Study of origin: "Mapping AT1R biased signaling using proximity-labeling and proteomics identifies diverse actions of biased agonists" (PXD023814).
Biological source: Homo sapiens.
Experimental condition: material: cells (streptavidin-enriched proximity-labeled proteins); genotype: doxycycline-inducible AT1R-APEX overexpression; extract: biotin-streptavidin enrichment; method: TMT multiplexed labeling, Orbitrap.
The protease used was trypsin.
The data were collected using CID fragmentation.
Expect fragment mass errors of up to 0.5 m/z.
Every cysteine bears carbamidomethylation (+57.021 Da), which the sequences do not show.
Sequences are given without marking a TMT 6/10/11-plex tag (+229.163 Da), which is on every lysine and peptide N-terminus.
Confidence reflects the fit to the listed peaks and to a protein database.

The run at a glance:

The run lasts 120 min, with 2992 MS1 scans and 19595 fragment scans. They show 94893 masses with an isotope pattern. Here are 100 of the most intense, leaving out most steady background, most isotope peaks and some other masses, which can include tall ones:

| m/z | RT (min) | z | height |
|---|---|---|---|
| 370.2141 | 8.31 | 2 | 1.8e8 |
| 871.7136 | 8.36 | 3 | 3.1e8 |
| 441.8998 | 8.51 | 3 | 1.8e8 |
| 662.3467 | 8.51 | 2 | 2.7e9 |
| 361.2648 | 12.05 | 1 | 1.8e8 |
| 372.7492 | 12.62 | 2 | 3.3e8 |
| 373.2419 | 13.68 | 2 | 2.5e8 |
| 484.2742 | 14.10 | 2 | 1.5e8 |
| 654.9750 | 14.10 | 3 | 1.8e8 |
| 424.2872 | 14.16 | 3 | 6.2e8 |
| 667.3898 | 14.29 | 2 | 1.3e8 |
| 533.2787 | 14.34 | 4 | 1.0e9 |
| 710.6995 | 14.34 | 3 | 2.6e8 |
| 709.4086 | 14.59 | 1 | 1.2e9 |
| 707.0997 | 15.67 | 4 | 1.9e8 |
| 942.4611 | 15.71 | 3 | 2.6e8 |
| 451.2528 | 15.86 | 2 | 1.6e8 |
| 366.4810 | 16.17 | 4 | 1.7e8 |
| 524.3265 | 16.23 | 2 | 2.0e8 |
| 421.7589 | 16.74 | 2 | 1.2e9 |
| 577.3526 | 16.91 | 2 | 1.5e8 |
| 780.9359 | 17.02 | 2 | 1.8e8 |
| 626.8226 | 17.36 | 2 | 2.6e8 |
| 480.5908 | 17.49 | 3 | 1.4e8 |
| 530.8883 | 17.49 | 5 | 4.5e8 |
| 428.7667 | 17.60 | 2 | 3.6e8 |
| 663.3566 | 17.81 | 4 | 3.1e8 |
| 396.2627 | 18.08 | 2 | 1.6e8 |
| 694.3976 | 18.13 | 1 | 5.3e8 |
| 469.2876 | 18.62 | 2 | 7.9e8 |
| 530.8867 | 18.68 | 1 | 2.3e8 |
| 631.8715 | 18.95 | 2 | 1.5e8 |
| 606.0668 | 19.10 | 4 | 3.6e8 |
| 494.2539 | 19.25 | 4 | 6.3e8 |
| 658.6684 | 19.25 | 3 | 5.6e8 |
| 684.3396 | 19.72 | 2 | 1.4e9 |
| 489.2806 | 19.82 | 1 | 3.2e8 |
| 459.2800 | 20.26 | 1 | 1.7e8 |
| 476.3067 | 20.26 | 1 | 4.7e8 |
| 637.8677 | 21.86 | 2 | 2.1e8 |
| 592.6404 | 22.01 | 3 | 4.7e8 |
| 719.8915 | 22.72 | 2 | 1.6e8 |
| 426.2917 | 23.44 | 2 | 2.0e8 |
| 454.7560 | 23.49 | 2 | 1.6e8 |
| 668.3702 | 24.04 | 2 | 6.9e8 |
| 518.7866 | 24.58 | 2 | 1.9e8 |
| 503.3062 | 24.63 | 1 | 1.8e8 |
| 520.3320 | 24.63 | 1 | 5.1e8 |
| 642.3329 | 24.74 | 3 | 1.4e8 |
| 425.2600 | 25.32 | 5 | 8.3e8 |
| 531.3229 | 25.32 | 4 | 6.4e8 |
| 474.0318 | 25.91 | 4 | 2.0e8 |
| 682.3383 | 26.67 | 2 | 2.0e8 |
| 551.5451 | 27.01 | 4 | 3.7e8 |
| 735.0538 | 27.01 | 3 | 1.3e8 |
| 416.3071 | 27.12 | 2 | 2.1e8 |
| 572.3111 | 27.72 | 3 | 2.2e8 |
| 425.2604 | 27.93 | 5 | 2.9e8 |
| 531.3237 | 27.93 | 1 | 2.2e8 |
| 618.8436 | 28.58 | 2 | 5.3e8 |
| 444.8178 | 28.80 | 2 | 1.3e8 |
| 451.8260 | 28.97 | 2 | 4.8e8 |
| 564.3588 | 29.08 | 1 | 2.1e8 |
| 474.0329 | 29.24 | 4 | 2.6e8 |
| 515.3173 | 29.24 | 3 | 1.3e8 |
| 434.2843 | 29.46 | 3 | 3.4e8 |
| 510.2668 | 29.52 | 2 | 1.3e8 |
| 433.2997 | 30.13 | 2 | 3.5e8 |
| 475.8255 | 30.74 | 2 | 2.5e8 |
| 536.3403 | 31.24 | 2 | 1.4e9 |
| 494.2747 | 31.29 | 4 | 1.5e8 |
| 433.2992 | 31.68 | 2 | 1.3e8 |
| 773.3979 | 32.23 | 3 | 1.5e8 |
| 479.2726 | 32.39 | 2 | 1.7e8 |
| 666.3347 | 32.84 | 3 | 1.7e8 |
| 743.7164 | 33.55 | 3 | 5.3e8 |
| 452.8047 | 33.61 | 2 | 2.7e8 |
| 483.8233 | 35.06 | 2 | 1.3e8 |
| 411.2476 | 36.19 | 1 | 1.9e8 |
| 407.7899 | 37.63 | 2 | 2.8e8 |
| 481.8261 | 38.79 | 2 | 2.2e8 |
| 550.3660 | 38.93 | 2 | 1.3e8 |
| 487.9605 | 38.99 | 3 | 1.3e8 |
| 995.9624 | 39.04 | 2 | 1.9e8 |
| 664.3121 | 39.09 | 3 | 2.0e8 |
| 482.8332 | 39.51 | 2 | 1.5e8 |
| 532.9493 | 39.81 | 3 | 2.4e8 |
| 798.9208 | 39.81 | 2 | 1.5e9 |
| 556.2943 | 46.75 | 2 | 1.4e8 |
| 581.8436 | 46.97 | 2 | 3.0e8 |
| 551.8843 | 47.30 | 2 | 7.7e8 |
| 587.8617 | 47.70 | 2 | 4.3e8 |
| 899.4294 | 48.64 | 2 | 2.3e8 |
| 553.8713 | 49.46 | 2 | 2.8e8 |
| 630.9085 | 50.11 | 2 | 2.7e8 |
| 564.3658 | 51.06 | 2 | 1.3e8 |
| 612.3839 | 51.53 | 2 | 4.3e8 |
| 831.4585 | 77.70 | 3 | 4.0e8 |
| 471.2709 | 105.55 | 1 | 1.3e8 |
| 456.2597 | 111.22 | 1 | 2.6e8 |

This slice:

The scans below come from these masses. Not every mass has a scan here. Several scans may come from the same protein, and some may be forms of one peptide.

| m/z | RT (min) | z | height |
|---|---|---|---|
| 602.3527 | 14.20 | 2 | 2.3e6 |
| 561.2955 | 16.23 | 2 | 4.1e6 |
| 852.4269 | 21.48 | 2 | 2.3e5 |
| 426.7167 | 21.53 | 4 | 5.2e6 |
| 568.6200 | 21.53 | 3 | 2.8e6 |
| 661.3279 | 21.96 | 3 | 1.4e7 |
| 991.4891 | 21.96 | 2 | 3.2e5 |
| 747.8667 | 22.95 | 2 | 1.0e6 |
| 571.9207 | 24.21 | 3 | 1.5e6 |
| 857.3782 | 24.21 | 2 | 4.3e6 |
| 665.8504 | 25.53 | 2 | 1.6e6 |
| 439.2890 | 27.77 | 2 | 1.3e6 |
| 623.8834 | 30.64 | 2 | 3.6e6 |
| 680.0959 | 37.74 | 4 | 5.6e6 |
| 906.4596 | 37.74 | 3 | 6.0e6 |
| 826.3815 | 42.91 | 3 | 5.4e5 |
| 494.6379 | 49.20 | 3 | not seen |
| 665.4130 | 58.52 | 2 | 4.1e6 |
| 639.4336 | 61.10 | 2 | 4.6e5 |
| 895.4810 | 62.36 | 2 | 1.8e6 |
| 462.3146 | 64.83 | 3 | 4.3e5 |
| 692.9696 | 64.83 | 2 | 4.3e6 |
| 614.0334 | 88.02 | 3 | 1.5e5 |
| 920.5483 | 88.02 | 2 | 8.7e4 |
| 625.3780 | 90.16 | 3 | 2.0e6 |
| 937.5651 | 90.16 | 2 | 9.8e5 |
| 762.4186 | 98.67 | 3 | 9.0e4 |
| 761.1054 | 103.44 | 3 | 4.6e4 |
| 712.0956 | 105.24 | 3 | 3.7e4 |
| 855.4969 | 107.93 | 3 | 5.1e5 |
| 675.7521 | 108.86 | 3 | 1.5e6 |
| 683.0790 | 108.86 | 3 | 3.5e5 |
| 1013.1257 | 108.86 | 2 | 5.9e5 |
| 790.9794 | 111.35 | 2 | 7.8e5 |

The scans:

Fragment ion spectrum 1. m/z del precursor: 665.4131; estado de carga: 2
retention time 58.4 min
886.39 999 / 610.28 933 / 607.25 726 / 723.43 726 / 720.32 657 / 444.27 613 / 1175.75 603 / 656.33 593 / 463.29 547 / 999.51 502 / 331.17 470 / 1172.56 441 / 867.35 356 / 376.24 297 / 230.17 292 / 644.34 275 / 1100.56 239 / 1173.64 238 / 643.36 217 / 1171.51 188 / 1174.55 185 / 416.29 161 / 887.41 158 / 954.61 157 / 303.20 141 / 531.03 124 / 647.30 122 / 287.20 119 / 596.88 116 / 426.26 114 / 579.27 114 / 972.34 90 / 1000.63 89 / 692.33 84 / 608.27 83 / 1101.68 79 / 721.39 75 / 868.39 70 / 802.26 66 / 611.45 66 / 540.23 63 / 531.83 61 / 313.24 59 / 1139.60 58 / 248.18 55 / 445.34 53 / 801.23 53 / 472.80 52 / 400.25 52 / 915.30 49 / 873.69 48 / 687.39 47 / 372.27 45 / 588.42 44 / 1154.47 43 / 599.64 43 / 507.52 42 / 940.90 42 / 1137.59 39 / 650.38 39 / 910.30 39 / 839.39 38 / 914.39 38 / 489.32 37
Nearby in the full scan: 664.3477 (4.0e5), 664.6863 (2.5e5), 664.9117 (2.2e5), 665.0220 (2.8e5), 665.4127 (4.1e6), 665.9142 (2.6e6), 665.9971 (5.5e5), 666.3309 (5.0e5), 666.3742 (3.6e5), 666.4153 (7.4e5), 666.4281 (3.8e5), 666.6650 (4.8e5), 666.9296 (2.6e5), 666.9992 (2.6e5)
Assignment: TIYLFSK
ID confidence: very strong, 99%
Next best: none in contention
Peaks accounted for:
- y1, 376.24
- y2, 463.29
- y3, 610.28
- y4, 723.43
- y5, 886.39
- y6, 999.51
- b1, 331.17
- b2, 444.27
- b3, 607.25
- b4, 720.32
- b5, 867.35
- b6, 954.61
- b2-H2O, 426.26
- a1, 303.20
- a2, 416.29
- a3, 579.27
- a5, 839.39
- precursor-H2O(2+), 656.33
- b2 13C, 445.34
- b3 13C, 608.27
- y3 13C, 611.45
- b4 13C, 721.39
- y5 13C, 887.41
- y6 13C, 1000.63

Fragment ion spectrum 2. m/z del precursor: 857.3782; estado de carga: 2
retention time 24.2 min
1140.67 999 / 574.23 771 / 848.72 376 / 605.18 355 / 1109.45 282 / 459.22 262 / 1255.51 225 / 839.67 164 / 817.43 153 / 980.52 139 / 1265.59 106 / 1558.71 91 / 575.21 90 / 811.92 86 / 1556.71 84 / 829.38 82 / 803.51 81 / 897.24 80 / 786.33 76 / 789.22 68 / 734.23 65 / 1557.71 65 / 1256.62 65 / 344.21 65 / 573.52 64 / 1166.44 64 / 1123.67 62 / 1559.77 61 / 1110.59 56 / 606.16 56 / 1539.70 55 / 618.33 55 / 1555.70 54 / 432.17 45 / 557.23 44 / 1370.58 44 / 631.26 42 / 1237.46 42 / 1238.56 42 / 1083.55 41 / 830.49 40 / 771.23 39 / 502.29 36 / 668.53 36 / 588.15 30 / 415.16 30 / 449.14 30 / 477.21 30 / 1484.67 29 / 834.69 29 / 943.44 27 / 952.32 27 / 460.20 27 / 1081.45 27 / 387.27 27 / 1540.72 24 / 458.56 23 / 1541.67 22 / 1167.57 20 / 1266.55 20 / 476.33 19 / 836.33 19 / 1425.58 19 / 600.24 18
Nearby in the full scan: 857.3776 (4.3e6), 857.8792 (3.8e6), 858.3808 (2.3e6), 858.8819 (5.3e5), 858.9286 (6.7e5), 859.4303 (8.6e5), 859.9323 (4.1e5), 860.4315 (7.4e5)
Assignment: NDDGWYEGVCNR
ID confidence: very strong, 99%
Next best: none in contention
Peaks accounted for:
- y3, 449.14
- y5, 605.18
- y6, 734.23
- y7, 897.24
- y8, 1083.55
- y9, 1140.67
- y10, 1255.51
- y11, 1370.58
- b1, 344.21
- b2, 459.22
- b3, 574.23
- b4, 631.26
- b5, 817.43
- b6, 980.52
- b7, 1109.45
- b8, 1166.44
- b9, 1265.59
- b10, 1425.58
- b11, 1539.70
- y3-NH3, 432.17
- y5-NH3, 588.15
- b3-NH3, 557.23
- a5, 789.22
- a7, 1081.45
- precursor-H2O(2+), 848.72
- b2 13C, 460.20
- b3 13C, 575.21
- y5 13C, 606.16
- b7 13C, 1110.59
- b8 13C, 1167.57
- y10 13C, 1256.62
- b9 13C, 1266.55
- b11 13C, 1540.72

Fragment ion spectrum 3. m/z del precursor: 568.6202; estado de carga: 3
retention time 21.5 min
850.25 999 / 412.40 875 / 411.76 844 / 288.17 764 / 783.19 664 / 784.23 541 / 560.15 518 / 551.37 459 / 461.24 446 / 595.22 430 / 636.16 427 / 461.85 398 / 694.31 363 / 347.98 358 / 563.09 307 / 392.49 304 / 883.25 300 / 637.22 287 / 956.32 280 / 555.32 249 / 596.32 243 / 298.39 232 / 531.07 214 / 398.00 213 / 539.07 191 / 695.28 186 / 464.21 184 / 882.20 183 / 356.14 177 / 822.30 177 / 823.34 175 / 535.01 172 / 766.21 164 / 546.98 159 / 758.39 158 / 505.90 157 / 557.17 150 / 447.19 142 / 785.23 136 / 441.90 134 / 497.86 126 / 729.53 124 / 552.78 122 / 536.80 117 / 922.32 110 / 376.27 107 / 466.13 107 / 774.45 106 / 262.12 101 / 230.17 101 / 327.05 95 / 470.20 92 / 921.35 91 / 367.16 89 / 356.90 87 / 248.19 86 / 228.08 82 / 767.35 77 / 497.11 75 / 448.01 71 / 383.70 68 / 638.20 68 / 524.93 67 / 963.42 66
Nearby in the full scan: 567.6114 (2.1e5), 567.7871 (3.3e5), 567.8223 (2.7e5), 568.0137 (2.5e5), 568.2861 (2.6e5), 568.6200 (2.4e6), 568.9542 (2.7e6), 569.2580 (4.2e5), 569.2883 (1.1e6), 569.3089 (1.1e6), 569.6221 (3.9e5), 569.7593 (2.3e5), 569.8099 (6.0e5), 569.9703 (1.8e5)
Assignment: HVEVQVFGDHHGN
ID confidence: very strong, 99%
Next best: none in contention
Peaks accounted for:
- y3, 327.05
- y4, 464.21
- y6, 636.16
- y7, 783.19
- y7(2+), 392.49
- y8, 882.20
- y8(2+), 441.90
- y10(2+), 555.32
- b1, 367.16
- b2, 466.13
- b3, 595.22
- b3(2+), 298.39
- b4, 694.31
- b4(2+), 347.98
- b5, 822.30
- b5(2+), 411.76
- b6, 921.35
- b6(2+), 461.24
- b7(2+), 535.01
- y9(2+) or b11(3+), 505.90
- b4 13C, 695.28

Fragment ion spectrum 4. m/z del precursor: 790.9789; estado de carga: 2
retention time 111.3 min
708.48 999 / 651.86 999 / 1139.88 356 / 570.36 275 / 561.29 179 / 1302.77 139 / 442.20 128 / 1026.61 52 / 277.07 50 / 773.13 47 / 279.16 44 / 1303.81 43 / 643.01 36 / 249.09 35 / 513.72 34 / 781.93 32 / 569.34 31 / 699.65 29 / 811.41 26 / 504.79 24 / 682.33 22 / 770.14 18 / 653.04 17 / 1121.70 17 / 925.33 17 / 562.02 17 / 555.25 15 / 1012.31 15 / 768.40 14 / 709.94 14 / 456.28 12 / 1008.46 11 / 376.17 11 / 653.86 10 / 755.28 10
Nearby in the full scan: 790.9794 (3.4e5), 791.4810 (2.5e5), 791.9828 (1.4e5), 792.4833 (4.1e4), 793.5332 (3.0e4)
Assignment: LIILENTIYLF
ID confidence: very strong, 99%
Next best: none in contention
Peaks accounted for:
- y2, 279.16
- y3, 442.20
- y4, 555.25
- b2, 456.28
- b3, 569.34
- b4, 682.33
- b5, 811.41
- b7, 1026.61
- b8, 1139.88
- b9, 1302.77
- b8-H2O, 1121.70
- precursor-H2O(2+), 781.93
- b9 13C, 1303.81

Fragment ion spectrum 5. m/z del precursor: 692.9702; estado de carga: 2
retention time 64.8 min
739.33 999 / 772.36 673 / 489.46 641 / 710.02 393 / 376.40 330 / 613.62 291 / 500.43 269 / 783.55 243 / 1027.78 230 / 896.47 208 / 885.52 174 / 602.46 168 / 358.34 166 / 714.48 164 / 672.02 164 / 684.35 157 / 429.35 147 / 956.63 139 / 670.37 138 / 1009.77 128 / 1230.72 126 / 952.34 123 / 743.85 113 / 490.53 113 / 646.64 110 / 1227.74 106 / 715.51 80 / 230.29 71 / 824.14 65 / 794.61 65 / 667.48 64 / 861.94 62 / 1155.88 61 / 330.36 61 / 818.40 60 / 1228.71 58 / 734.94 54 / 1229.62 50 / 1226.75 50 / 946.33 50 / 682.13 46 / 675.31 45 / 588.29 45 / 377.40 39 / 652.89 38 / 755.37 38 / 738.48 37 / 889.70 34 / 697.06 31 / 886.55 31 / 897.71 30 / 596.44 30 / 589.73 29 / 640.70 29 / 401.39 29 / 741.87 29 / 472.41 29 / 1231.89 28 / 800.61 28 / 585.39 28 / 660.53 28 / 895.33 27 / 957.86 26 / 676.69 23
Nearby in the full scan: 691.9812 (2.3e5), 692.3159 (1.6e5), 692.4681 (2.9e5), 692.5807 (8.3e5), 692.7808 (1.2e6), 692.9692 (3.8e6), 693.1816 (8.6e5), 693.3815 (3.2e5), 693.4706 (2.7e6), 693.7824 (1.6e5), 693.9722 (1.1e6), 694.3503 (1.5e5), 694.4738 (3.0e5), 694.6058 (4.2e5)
Assignment: QAALGLILK
ID confidence: very strong, 99%
Next best: none in contention
Peaks accounted for:
- y1, 376.40
- y2, 489.46
- y3, 602.46
- y5, 772.36
- y6, 885.52
- y7, 956.63
- y8, 1027.78
- b2, 429.35
- b3, 500.43
- b4, 613.62
- b5, 670.37
- b6, 783.55
- b7, 896.47
- b8, 1009.77
- b4-NH3, 596.44
- a1, 330.36
- a2, 401.39
- precursor-H2O(2+), 684.35
- y1 13C, 377.40
- y2 13C, 490.53
- y6 13C, 886.55

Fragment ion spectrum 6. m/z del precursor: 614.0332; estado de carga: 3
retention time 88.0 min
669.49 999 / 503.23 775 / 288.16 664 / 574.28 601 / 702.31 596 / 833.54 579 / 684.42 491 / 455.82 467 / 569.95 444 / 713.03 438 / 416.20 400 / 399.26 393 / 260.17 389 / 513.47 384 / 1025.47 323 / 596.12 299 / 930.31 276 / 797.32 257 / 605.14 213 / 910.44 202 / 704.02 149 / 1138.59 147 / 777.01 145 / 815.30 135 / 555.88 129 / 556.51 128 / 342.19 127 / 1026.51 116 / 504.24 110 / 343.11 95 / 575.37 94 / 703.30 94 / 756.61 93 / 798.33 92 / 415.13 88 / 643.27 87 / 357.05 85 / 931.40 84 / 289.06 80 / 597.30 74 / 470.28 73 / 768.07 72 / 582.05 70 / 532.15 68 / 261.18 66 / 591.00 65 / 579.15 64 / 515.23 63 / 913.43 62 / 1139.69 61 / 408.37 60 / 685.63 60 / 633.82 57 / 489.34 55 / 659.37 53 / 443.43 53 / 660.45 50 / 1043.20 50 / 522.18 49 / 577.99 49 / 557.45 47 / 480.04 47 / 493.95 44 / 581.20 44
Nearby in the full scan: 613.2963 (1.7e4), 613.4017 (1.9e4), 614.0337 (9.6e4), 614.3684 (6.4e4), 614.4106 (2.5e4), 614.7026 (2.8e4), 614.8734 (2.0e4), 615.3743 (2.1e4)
Assignment: NVLQLLDIQASQLR
ID confidence: very strong, 99%
Next best: none in contention
Peaks accounted for:
- y2, 288.16
- y3, 416.20
- y4, 503.23
- y5, 574.28
- y6, 702.31
- y7, 815.30
- y7(2+), 408.37
- y8, 930.31
- y9(2+), 522.18
- y11(2+), 643.27
- b4, 684.42
- b5, 797.32
- b6, 910.44
- b7, 1025.47
- b7(2+), 513.47
- b8, 1138.59
- b8(2+), 569.95
- b10(2+), 669.49
- b11(2+), 713.03
- b12(2+), 777.01
- b13(2+), 833.54
- y8-NH3, 913.43
- b11-H2O(2+), 704.02
- b12-H2O(2+), 768.07
- a2, 415.13
- y4 13C, 504.24
- y5 13C, 575.37
- y6 13C, 703.30
- b5 13C, 798.33
- y8 13C, 931.40
- b7 13C, 1026.51
- b8 13C, 1139.69

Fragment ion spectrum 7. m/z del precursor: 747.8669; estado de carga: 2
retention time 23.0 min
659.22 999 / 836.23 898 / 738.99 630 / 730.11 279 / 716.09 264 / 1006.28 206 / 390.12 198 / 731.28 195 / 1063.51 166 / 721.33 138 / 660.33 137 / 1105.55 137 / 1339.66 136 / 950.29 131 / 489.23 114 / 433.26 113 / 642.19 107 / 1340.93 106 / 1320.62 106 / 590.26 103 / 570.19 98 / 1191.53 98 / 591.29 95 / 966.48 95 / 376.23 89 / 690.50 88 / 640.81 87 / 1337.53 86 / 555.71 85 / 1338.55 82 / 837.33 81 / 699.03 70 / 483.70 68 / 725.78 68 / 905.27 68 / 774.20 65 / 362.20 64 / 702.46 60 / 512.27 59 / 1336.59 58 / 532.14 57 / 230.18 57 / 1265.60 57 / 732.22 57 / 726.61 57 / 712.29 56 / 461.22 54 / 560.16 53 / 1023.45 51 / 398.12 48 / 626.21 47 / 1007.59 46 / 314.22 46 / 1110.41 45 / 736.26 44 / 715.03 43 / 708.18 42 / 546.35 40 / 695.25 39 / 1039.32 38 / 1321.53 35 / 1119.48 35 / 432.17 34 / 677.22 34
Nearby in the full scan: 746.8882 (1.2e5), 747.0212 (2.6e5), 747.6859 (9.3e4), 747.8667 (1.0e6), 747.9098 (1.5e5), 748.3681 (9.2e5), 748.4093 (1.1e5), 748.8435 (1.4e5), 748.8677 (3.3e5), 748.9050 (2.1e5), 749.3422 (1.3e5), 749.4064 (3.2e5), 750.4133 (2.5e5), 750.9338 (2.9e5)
Assignment: CVTMDNLQER
ID confidence: very strong, 99%
Next best: none in contention
Peaks accounted for:
- y3, 432.17
- y5, 659.22
- y6, 774.20
- y7, 905.27
- y8, 1006.28
- y9, 1105.55
- b1, 390.12
- b2, 489.23
- b3, 590.26
- b4, 721.33
- b5, 836.23
- b6, 950.29
- b7, 1063.51
- b8, 1191.53
- b9, 1320.62
- y5-NH3, 642.19
- a1, 362.20
- a2, 461.22
- precursor-H2O(2+), 738.99
- y5 13C, 660.33
- b5 13C, 837.33
- b9 13C, 1321.53

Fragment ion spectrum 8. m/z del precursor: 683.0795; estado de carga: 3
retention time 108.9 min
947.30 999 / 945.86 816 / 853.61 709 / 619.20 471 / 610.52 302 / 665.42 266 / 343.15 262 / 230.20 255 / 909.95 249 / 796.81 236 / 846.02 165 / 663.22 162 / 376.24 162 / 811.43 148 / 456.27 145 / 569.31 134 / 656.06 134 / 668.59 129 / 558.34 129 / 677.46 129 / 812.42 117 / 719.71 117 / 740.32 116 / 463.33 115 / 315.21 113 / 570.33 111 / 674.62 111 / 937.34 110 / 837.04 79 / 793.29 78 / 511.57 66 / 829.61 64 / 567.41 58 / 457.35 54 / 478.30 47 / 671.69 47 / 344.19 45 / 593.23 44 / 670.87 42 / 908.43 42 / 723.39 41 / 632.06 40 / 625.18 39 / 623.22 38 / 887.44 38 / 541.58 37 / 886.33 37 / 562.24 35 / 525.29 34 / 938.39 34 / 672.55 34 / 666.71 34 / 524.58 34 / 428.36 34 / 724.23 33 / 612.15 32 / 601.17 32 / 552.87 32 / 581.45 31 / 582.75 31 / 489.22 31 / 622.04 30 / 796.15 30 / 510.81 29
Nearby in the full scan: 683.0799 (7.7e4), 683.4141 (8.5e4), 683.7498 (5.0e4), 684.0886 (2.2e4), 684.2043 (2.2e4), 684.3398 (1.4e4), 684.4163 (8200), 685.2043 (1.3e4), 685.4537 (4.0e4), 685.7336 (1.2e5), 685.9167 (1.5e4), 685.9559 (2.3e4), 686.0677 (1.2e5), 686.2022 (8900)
Assignment: unidentified

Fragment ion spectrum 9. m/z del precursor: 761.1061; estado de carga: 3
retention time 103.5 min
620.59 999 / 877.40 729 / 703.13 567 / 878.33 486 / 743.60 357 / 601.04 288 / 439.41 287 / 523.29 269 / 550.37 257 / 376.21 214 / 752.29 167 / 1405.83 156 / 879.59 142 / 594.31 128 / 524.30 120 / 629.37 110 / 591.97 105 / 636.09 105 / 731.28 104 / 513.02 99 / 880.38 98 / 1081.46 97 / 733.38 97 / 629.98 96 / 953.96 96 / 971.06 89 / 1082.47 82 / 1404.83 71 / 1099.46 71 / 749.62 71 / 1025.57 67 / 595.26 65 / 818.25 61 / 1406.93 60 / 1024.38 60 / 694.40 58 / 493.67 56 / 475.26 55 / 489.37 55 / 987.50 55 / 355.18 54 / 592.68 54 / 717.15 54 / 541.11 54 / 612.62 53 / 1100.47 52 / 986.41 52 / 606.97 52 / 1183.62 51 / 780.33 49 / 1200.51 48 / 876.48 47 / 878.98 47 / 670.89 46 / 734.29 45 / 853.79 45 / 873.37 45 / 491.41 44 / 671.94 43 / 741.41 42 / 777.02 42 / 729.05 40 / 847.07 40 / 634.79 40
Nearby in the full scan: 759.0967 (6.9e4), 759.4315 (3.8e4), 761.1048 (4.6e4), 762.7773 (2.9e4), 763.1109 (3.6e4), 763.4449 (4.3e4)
Assignment: GIISGSELITGFPWAFK
ID confidence: very strong, 99%
Next best: none in contention
Peaks accounted for:
- y1, 376.21
- y2, 523.29
- y3, 594.31
- y4, 780.33
- y5, 877.40
- y5(2+), 439.41
- y6, 1024.38
- y6(2+), 513.02
- y7, 1081.46
- b7, 873.37
- b8, 986.41
- b8(2+), 493.67
- b9, 1099.46
- b9(2+), 550.37
- b10, 1200.51
- b10(2+), 601.04
- b12, 1404.83
- b12(2+), 703.13
- b16(2+), 953.96
- b11-H2O(2+), 620.59
- y8(2+) or b10-H2O(2+), 591.97
- b11(2+) or a5, 629.37
- y2 13C, 524.30
- y3 13C, 595.26
- y5 13C, 878.33
- y7 13C, 1082.47
- b9 13C, 1100.47

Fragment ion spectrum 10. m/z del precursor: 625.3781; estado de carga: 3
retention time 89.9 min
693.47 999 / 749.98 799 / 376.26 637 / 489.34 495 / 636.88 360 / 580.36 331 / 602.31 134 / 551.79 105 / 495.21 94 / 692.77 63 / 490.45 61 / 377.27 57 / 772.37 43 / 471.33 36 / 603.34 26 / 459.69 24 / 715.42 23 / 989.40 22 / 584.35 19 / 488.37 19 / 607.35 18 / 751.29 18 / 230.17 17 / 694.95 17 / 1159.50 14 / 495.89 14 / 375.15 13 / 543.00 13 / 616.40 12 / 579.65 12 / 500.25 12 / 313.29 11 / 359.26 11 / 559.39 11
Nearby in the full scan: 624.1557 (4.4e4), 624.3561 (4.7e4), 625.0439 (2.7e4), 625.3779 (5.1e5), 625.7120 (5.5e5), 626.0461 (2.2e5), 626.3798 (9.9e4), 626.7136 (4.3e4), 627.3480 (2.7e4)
Compared with scan 5, this peptide measures about 489.19 Da heavier. Recurring here: scan 5's y1, y2, y3 and y5. Moved by the same mass: that scan's b3 to 989.40 (b7 here), b5 to 1159.50 (b9 here).
Assignment: ESLCQAALGLILK
ID confidence: very strong, 99%
Next best: none in contention
Peaks accounted for:
- y1, 376.26
- y2, 489.34
- y3, 602.31
- y4, 715.42
- y5, 772.37
- b6(2+), 459.69
- b7, 989.40
- b7(2+), 495.21
- b8(2+), 551.79
- b9, 1159.50
- b9(2+), 580.36
- b10(2+), 636.88
- b11(2+), 693.47
- b12(2+), 749.98
- y2-H2O, 471.33
- y1 13C, 377.27
- y2 13C, 490.45
- y3 13C, 603.34

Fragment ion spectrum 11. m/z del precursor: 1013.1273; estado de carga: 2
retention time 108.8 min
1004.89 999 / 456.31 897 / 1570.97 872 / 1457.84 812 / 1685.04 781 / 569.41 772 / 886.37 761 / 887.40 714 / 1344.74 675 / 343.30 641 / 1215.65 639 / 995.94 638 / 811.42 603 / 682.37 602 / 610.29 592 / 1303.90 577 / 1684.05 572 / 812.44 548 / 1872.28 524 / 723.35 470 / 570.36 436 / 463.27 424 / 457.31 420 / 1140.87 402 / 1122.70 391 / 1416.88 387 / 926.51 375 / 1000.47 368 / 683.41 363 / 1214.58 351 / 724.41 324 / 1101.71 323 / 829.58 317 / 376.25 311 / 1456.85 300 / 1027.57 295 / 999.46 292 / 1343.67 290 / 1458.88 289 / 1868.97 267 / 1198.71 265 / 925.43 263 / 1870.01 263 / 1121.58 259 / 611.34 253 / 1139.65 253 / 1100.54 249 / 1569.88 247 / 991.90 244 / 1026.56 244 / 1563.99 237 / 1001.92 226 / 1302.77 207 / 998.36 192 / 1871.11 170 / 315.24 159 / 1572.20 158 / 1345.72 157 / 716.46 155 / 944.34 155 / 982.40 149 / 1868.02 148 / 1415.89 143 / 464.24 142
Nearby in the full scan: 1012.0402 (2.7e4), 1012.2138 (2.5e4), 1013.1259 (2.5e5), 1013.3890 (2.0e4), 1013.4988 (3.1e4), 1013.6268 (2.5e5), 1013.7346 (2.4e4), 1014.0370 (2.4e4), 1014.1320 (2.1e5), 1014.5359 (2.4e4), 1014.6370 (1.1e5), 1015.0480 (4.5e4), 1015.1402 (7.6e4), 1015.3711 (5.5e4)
Against scan 4, this peptide measures about 444.30 Da heavier. Shared peaks include that scan's b2, b3, b4, b5, b7, b8 and b9. Shifted by that mass: that scan's y2 to 723.35 (y4 here), y3 to 886.37 (y5 here), y4 to 999.46 (y6 here).
Assignment: LIILENTIYLFSK
ID confidence: very strong, 99%
Next best: none in contention
Peaks accounted for:
- y1, 376.25
- y2, 463.27
- y3, 610.29
- y4, 723.35
- y5, 886.37
- y6, 999.46
- y7, 1100.54
- y8, 1214.58
- y9, 1343.67
- y10, 1456.85
- y11, 1569.88
- b1, 343.30
- b2, 456.31
- b3, 569.41
- b4, 682.37
- b5, 811.42
- b6, 925.43
- b7, 1026.56
- b8, 1139.65
- b9, 1302.77
- b10, 1415.89
- y6-NH3, 982.40
- b8-H2O, 1121.58
- a1, 315.24
- precursor-NH3(2+), 1004.89
- y2 13C, 464.24
- y3 13C, 611.34

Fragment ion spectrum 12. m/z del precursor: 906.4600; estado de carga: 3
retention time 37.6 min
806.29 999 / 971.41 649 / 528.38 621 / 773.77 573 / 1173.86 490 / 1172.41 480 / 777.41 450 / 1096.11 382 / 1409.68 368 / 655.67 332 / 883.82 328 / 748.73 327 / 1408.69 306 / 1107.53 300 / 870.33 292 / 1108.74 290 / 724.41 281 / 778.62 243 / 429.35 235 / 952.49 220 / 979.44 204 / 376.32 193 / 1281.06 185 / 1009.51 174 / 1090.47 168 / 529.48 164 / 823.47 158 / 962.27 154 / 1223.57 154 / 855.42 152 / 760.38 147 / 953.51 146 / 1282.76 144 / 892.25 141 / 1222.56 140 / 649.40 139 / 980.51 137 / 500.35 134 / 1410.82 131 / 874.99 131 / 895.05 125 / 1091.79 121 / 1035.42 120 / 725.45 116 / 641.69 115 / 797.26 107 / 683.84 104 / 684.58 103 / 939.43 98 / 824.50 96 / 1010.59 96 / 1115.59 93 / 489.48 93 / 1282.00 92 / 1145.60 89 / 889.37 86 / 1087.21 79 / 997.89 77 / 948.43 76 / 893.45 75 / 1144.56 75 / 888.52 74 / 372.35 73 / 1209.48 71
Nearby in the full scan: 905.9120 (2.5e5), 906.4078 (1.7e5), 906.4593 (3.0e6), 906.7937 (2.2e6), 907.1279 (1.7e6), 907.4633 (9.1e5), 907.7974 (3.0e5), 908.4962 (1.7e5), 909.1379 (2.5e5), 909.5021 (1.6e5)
Assignment: AAGVPVVEGYHGEDQSDQCLK
ID confidence: very strong, 99%
Next best: none in contention
Peaks accounted for:
- y1, 376.32
- y3, 649.40
- y4, 777.41
- y6, 979.44
- y7, 1107.53
- y8, 1222.56
- y10, 1408.69
- y11(2+), 773.77
- y13(2+), 883.82
- y15(2+), 997.89
- y19(2+), 1173.86
- y20(2+), 1209.48
- b2, 372.35
- b3, 429.35
- b4, 528.38
- b6, 724.41
- b7, 823.47
- b8, 952.49
- b9, 1009.51
- b11(2+), 655.67
- b12(2+), 683.84
- b13(2+), 748.73
- b15(2+), 870.33
- b17(2+), 971.41
- b18(2+), 1035.42
- y4-NH3, 760.38
- y7-NH3, 1090.47
- y17-NH3(2+), 1087.21
- a4, 500.35
- b14(2+) or y20(3+), 806.29
- b4 13C, 529.48
- b6 13C, 725.45
- b7 13C, 824.50
- b8 13C, 953.51
- y6 13C, 980.51
- b9 13C, 1010.59

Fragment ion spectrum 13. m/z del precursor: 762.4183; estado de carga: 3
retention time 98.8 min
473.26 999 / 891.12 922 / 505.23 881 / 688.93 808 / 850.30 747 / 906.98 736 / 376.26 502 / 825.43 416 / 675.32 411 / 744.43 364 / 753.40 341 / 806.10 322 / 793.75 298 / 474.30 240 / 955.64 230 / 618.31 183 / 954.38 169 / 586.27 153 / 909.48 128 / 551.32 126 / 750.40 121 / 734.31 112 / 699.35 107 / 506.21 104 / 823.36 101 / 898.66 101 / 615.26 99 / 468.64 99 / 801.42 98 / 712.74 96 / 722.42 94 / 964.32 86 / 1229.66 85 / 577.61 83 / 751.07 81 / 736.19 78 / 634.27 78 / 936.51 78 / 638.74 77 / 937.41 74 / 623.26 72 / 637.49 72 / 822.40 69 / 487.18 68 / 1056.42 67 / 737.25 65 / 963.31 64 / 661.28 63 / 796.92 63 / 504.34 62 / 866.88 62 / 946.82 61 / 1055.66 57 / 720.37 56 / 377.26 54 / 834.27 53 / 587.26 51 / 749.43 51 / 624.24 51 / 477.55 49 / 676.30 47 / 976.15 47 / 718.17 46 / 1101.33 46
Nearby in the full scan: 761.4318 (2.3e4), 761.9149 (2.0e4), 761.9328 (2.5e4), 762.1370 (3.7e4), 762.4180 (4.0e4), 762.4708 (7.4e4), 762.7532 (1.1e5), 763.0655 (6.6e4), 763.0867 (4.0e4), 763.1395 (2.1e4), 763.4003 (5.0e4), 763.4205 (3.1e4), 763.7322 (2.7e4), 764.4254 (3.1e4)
Assignment: PPANITMFQFFSGIEK
ID confidence: very strong, 99%
Next best: none in contention
Peaks accounted for:
- y1, 376.26
- y2, 505.23
- y3, 618.31
- y4, 675.32
- y6, 909.48
- y7, 1056.42
- b5, 722.42
- b6, 823.36
- b7, 954.38
- b8(2+), 551.32
- b9, 1229.66
- b9(2+), 615.26
- b10(2+), 688.93
- b12(2+), 806.10
- b13(2+), 834.27
- b14(2+), 891.12
- b15(2+), 955.64
- y2-H2O, 487.18
- b7-H2O, 936.51
- b11-H2O(2+), 753.40
- b12-H2O(2+), 796.92
- b13-H2O(2+), 825.43
- y1 13C, 377.26
- y2 13C, 506.21
- y4 13C, 676.30

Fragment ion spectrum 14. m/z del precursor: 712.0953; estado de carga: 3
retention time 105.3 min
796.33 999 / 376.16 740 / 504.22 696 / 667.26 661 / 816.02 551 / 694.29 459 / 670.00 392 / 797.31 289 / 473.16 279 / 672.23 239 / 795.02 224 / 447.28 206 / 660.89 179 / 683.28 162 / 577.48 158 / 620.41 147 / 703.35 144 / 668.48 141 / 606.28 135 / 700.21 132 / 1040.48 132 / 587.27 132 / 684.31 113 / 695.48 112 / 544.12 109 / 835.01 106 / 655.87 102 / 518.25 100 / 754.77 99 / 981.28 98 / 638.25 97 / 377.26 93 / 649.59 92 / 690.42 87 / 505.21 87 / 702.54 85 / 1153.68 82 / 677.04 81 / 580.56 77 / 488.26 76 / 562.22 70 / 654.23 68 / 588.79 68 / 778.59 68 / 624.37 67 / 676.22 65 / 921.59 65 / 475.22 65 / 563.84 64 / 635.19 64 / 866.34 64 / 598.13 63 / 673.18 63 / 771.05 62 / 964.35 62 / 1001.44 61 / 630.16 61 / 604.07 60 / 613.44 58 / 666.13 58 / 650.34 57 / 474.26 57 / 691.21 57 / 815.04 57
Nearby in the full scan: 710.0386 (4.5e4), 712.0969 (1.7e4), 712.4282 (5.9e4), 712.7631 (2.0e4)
Assignment: VLGALLPFLDAQYQK
ID confidence: very strong, 99%
Next best: none in contention
Peaks accounted for:
- y1, 376.16
- y2, 504.22
- y3, 667.26
- y5, 866.34
- y6, 981.28
- y9(2+), 670.00
- b5, 683.28
- b6, 796.33
- b7(2+), 447.28
- b8, 1040.48
- b9, 1153.68
- b9(2+), 577.48
- b13(2+), 816.02
- y6-NH3, 964.35
- y9-H2O(2+), 660.89
- y1 13C, 377.26
- y2 13C, 505.21
- b6 13C, 797.31

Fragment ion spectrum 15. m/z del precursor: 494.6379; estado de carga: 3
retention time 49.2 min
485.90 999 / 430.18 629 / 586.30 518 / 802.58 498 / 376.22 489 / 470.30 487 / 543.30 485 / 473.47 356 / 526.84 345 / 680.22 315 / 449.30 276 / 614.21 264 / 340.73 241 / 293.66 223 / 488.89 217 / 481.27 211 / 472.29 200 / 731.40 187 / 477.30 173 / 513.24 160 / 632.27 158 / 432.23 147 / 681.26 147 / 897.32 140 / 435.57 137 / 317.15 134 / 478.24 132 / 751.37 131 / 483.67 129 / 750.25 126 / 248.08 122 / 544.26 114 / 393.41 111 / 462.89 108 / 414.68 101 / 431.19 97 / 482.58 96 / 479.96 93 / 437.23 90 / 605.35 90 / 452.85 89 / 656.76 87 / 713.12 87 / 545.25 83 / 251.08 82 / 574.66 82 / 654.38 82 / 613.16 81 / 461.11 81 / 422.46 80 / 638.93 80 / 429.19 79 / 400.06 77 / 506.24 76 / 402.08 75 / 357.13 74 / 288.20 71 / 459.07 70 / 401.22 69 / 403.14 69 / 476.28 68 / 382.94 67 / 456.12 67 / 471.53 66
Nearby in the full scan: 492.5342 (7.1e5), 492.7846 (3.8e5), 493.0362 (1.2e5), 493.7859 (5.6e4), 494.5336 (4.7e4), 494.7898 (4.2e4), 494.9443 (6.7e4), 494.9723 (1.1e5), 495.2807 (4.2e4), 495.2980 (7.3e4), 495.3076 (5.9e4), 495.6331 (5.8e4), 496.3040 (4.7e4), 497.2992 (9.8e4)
Assignment: TTISVAHLLAAR
ID confidence: very strong, 99%
Next best: none in contention
Peaks accounted for:
- y3, 317.15
- y4, 430.18
- y5, 543.30
- y6, 680.22
- y6(2+), 340.73
- y7, 751.37
- y7(2+), 376.22
- b2, 432.23
- b4, 632.27
- b5, 731.40
- b6, 802.58
- b7(2+), 470.30
- b8(2+), 526.84
- b11(2+), 654.38
- precursor-H2O(3+), 488.89
- y4 13C, 431.19
- y5 13C, 544.26
- y6 13C, 681.26

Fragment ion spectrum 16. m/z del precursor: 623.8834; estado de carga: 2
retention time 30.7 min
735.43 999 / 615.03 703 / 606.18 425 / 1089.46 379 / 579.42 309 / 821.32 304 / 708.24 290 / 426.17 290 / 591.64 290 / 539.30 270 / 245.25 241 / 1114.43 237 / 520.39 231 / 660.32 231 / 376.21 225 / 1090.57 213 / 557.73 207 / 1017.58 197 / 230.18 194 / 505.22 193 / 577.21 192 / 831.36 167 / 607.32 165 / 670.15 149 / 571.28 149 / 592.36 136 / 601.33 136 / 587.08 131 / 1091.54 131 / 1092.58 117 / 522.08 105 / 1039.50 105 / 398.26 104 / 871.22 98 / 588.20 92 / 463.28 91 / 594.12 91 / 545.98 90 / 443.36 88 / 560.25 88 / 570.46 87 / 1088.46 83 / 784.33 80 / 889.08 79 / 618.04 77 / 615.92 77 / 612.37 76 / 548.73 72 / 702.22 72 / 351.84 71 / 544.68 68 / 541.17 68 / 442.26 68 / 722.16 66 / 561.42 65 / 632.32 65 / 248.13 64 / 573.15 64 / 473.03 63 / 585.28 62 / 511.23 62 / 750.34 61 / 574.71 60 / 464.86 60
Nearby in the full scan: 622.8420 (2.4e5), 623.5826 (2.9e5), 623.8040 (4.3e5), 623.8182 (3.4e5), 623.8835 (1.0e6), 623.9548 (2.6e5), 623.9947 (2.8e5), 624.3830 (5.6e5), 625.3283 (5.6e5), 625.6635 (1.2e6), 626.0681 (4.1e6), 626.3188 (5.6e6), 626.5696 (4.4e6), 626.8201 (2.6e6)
Assignment: PVLMNSK
ID confidence: strong, 95%
Next best: none in contention
Peaks accounted for:
- y1, 376.21
- y2, 463.28
- y3, 577.21
- y4, 708.24
- y5, 821.32
- b2, 426.17
- b3, 539.30
- b4, 670.15
- b5, 784.33
- y3-NH3, 560.25
- a2, 398.26
- a3, 511.23
- precursor-H2O(2+), 615.03

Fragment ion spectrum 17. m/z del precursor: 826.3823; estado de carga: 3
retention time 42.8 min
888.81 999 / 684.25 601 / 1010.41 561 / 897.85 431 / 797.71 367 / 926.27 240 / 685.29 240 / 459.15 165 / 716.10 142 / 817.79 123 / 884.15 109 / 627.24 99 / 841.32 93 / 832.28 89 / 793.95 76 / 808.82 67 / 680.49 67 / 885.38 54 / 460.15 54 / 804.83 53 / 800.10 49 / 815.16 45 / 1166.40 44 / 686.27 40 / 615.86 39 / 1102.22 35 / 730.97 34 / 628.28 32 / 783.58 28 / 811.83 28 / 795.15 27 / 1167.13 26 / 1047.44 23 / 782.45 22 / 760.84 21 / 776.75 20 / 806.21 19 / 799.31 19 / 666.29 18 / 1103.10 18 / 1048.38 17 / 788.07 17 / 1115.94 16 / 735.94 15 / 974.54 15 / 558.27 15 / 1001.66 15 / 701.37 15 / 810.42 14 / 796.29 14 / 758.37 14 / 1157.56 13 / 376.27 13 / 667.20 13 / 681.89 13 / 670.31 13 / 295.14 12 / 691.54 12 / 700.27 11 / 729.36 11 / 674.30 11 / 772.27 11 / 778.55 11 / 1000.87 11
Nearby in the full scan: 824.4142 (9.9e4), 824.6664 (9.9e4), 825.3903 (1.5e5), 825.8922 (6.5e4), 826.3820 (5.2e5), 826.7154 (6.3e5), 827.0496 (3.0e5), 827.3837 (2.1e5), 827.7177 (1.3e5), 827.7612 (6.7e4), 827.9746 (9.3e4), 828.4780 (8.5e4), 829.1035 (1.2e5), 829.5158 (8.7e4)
Assignment: NSMHVDMADEAYSIGPAPSQQ
ID confidence: very strong, 99%
Next best: none in contention
Peaks accounted for:
- y4, 459.15
- y6, 627.24
- y7, 684.25
- y10, 1047.44
- b10(2+), 680.49
- b11(2+), 716.10
- b12(2+), 797.71
- b13(2+), 841.32
- b14(2+), 897.85
- b15(2+), 926.27
- b17(2+), 1010.41
- b19(2+), 1102.22
- b13-NH3(2+) or b13-H2O(2+), 832.28
- b14-H2O(2+) or b14-NH3(2+), 888.81
- y4 13C, 460.15
- y6 13C, 628.28
- y7 13C, 685.29
- y10 13C, 1048.38

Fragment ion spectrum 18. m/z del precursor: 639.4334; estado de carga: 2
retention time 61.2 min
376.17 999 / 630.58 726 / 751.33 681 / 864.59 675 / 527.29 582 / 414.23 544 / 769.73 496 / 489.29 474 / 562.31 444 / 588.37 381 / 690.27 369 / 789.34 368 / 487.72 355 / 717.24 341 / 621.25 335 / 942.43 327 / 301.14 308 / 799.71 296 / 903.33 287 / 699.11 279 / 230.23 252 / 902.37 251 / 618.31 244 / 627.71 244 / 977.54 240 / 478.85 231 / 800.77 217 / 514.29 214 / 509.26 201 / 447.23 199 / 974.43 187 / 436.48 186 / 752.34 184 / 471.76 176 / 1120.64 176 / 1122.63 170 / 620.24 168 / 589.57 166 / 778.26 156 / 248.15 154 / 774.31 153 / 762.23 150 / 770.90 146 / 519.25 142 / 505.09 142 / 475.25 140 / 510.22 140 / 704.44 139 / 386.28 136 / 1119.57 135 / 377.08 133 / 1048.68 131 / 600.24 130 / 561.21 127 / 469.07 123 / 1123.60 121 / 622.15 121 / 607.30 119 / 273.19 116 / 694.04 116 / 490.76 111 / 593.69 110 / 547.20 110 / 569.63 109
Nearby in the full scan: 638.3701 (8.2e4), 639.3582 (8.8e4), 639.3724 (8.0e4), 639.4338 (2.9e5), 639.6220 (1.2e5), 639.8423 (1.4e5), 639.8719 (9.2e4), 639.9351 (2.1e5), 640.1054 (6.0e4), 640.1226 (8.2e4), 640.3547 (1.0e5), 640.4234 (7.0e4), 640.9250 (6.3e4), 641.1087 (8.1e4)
Assignment: AIIYVIK
ID confidence: very strong, 99%
Next best: none in contention
Peaks accounted for:
- y1, 376.17
- y2, 489.29
- y3, 588.37
- y4, 751.33
- y5, 864.59
- y6, 977.54
- b1, 301.14
- b2, 414.23
- b3, 527.29
- b4, 690.27
- b5, 789.34
- b6, 902.37
- b3-H2O, 509.26
- a1, 273.19
- a2, 386.28
- precursor-H2O(2+), 630.58
- y1 13C, 377.08
- y4 13C, 752.34

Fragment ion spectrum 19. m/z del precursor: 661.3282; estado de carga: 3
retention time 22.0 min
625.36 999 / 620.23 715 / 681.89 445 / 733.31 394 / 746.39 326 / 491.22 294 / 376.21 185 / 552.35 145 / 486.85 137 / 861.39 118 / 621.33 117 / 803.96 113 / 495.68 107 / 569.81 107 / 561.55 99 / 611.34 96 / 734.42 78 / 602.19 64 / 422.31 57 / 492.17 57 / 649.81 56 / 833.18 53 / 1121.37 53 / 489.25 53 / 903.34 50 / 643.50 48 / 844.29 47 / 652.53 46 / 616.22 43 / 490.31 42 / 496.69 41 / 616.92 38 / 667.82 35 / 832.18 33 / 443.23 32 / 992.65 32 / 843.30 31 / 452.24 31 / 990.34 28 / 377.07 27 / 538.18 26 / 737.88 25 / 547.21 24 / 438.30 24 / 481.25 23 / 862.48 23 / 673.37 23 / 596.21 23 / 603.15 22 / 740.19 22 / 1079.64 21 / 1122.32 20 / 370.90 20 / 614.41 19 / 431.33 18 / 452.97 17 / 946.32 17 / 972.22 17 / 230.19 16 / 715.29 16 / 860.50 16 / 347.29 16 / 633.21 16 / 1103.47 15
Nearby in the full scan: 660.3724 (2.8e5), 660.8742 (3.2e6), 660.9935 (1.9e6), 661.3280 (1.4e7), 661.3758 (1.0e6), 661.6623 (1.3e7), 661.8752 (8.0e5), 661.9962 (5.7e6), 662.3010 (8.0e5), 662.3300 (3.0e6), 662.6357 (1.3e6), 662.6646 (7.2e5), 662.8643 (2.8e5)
Assignment: NHDGSYSMQIEDK
ID confidence: very strong, 99%
Next best: none in contention
Peaks accounted for:
- y1, 376.21
- y2, 491.22
- y3, 620.23
- y4, 733.31
- y5, 861.39
- b2, 481.25
- b3, 596.21
- b5, 740.19
- b6, 903.34
- b6(2+), 452.24
- b7, 990.34
- b7(2+), 495.68
- b8, 1121.37
- b8(2+), 561.55
- b9(2+), 625.36
- b10(2+), 681.89
- b11(2+), 746.39
- b12(2+), 803.96
- y3-H2O, 602.19
- y5-H2O, 843.30
- b7-H2O(2+), 486.85
- b8-H2O(2+), 552.35
- b9-H2O(2+), 616.22
- y1 13C, 377.07
- y2 13C, 492.17
- y3-H2O 13C, 603.15
- y3 13C, 621.33
- y4 13C, 734.42
- y5 13C, 862.48
- b8 13C, 1122.32

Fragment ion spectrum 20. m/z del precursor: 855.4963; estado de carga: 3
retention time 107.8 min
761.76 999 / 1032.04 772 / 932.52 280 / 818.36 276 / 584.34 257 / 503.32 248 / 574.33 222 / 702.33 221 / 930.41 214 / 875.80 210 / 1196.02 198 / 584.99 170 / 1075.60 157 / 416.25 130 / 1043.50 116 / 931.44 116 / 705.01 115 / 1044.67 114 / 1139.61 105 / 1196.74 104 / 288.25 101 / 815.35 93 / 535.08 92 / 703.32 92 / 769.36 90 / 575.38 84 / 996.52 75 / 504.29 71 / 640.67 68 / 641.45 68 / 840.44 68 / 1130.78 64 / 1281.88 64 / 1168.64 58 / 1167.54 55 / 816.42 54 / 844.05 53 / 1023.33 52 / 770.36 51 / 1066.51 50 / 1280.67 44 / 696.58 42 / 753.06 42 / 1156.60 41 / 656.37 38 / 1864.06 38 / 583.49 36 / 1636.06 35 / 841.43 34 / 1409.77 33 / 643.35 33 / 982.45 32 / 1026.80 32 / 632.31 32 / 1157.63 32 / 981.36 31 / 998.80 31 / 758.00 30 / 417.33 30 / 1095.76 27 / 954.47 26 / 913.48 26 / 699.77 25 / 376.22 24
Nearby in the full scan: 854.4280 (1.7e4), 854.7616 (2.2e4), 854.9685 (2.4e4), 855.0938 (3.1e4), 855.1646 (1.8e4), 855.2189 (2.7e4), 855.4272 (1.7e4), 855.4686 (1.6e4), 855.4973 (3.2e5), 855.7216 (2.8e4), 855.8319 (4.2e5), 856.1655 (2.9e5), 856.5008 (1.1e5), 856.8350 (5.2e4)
Against scan 6, this peptide measures about 724.39 Da heavier. The peaks in common include that scan's y2, y3, y4, y5, y6, y7 and y8. Shifted by that mass, divided by the ion's charge: scan 6's b7(2+) to 875.80 (b14(2+) here), b8(2+) to 932.52 (b15(2+) here), b10(2+) to 1032.04 (b17(2+) here), b11(2+) to 1075.60 (b18(2+) here), b13(2+) to 1196.02 (b20(2+) here).
Assignment: QINALANNVLQLLDIQASQLR
ID confidence: very strong, 99%
Next best: none in contention
Peaks accounted for:
- y2, 288.25
- y3, 416.25
- y4, 503.32
- y5, 574.33
- y6, 702.33
- y7, 815.35
- y8, 930.41
- y9, 1043.50
- y10, 1156.60
- b4, 656.37
- b5, 769.36
- b6, 840.44
- b7, 954.47
- b8(2+), 535.08
- b9, 1167.54
- b9(2+), 584.34
- b10, 1280.67
- b11(2+), 705.01
- b12(2+), 761.76
- b13(2+), 818.36
- b14(2+), 875.80
- b15(2+), 932.52
- b17(2+), 1032.04
- b18(2+), 1075.60
- b20(2+), 1196.02
- y8-NH3, 913.48
- y3 13C, 417.33
- y4 13C, 504.29
- y5 13C, 575.38
- y6 13C, 703.32
- b5 13C, 770.36
- y7 13C, 816.42
- b6 13C, 841.43
- y8 13C, 931.44
- y10 13C, 1157.63

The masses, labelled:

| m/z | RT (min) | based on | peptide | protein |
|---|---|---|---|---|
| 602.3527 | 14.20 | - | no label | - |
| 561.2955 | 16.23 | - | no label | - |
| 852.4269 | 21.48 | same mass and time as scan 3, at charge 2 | HVEVQVFGDHHGN | MCCC1 |
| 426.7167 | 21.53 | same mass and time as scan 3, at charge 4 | HVEVQVFGDHHGN | MCCC1 |
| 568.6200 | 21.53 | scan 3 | HVEVQVFGDHHGN | MCCC1 |
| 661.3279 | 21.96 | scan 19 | NHDGSYSMQIEDK | MCCC1 |
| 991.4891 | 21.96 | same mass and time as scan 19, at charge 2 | NHDGSYSMQIEDK | MCCC1 |
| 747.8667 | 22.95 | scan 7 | CVTMDNLQER | SRGAP2 |
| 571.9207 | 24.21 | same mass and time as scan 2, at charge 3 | NDDGWYEGVCNR | ABI1 |
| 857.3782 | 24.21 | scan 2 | NDDGWYEGVCNR | ABI1 |
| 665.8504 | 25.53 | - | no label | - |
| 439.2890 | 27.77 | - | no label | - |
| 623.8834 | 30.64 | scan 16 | PVLMNSK | EPS15L1 |
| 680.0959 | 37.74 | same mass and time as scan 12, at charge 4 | AAGVPVVEGYHGEDQSDQCLK | MCCC1 |
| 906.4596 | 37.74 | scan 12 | AAGVPVVEGYHGEDQSDQCLK | MCCC1 |
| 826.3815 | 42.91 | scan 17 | NSMHVDMADEAYSIGPAPSQQ | MCCC1 |
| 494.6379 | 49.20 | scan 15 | TTISVAHLLAAR | FAM98A |
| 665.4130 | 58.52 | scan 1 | TIYLFSK | MCCC1 |
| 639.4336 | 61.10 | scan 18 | AIIYVIK | ABI1 (or a close relative) |
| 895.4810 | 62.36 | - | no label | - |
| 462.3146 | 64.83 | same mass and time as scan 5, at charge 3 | QAALGLILK | MCCC1 |
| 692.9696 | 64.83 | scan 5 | QAALGLILK | MCCC1 |
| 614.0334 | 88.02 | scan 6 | NVLQLLDIQASQLR | ABI1 |
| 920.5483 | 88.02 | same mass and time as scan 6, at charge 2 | NVLQLLDIQASQLR | ABI1 |
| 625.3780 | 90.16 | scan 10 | ESLCQAALGLILK | MCCC1 |
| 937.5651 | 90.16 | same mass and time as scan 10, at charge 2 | ESLCQAALGLILK | MCCC1 |
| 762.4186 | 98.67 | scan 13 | PPANITMFQFFSGIEK | FAM98A |
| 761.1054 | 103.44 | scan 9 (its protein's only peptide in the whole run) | GIISGSELITGFPWAFK | THADA (rests on one peptide) |
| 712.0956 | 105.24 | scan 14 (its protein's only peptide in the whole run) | VLGALLPFLDAQYQK | RNF213 (rests on one peptide) |
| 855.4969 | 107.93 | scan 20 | QINALANNVLQLLDIQASQLR | ABI1 |
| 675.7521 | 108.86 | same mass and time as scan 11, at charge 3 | LIILENTIYLFSK | MCCC1 |
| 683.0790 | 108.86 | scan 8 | no label | - |
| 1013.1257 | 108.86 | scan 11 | LIILENTIYLFSK | MCCC1 |
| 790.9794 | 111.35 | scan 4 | LIILENTIYLF | MCCC1 |

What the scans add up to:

- Scans 1, 3, 4, 5, 10, 11, 12, 17 and 19: 9 peptides of Methylcrotonoyl-CoA carboxylase subunit alpha, mitochondrial (MCCC1, Q96RQ3). These scans cover residues 85-105, 172-192, 255-267, 506-518, 569-581 and 611-623 of its 725 residues.
- Scans 2, 6, 18 and 20: 4 peptides of Abl interactor 1 (ABI1, Q8IZP0). These scans cover residues 64-84, 471-477 and 479-490 of its 508 residues. 1 of the peptides could also come from a close relative.
- Scans 13 and 15: 2 peptides of Protein FAM98A (FAM98A, Q8NCA5). These scans cover residues 158-173 and 261-272 of its 518 residues.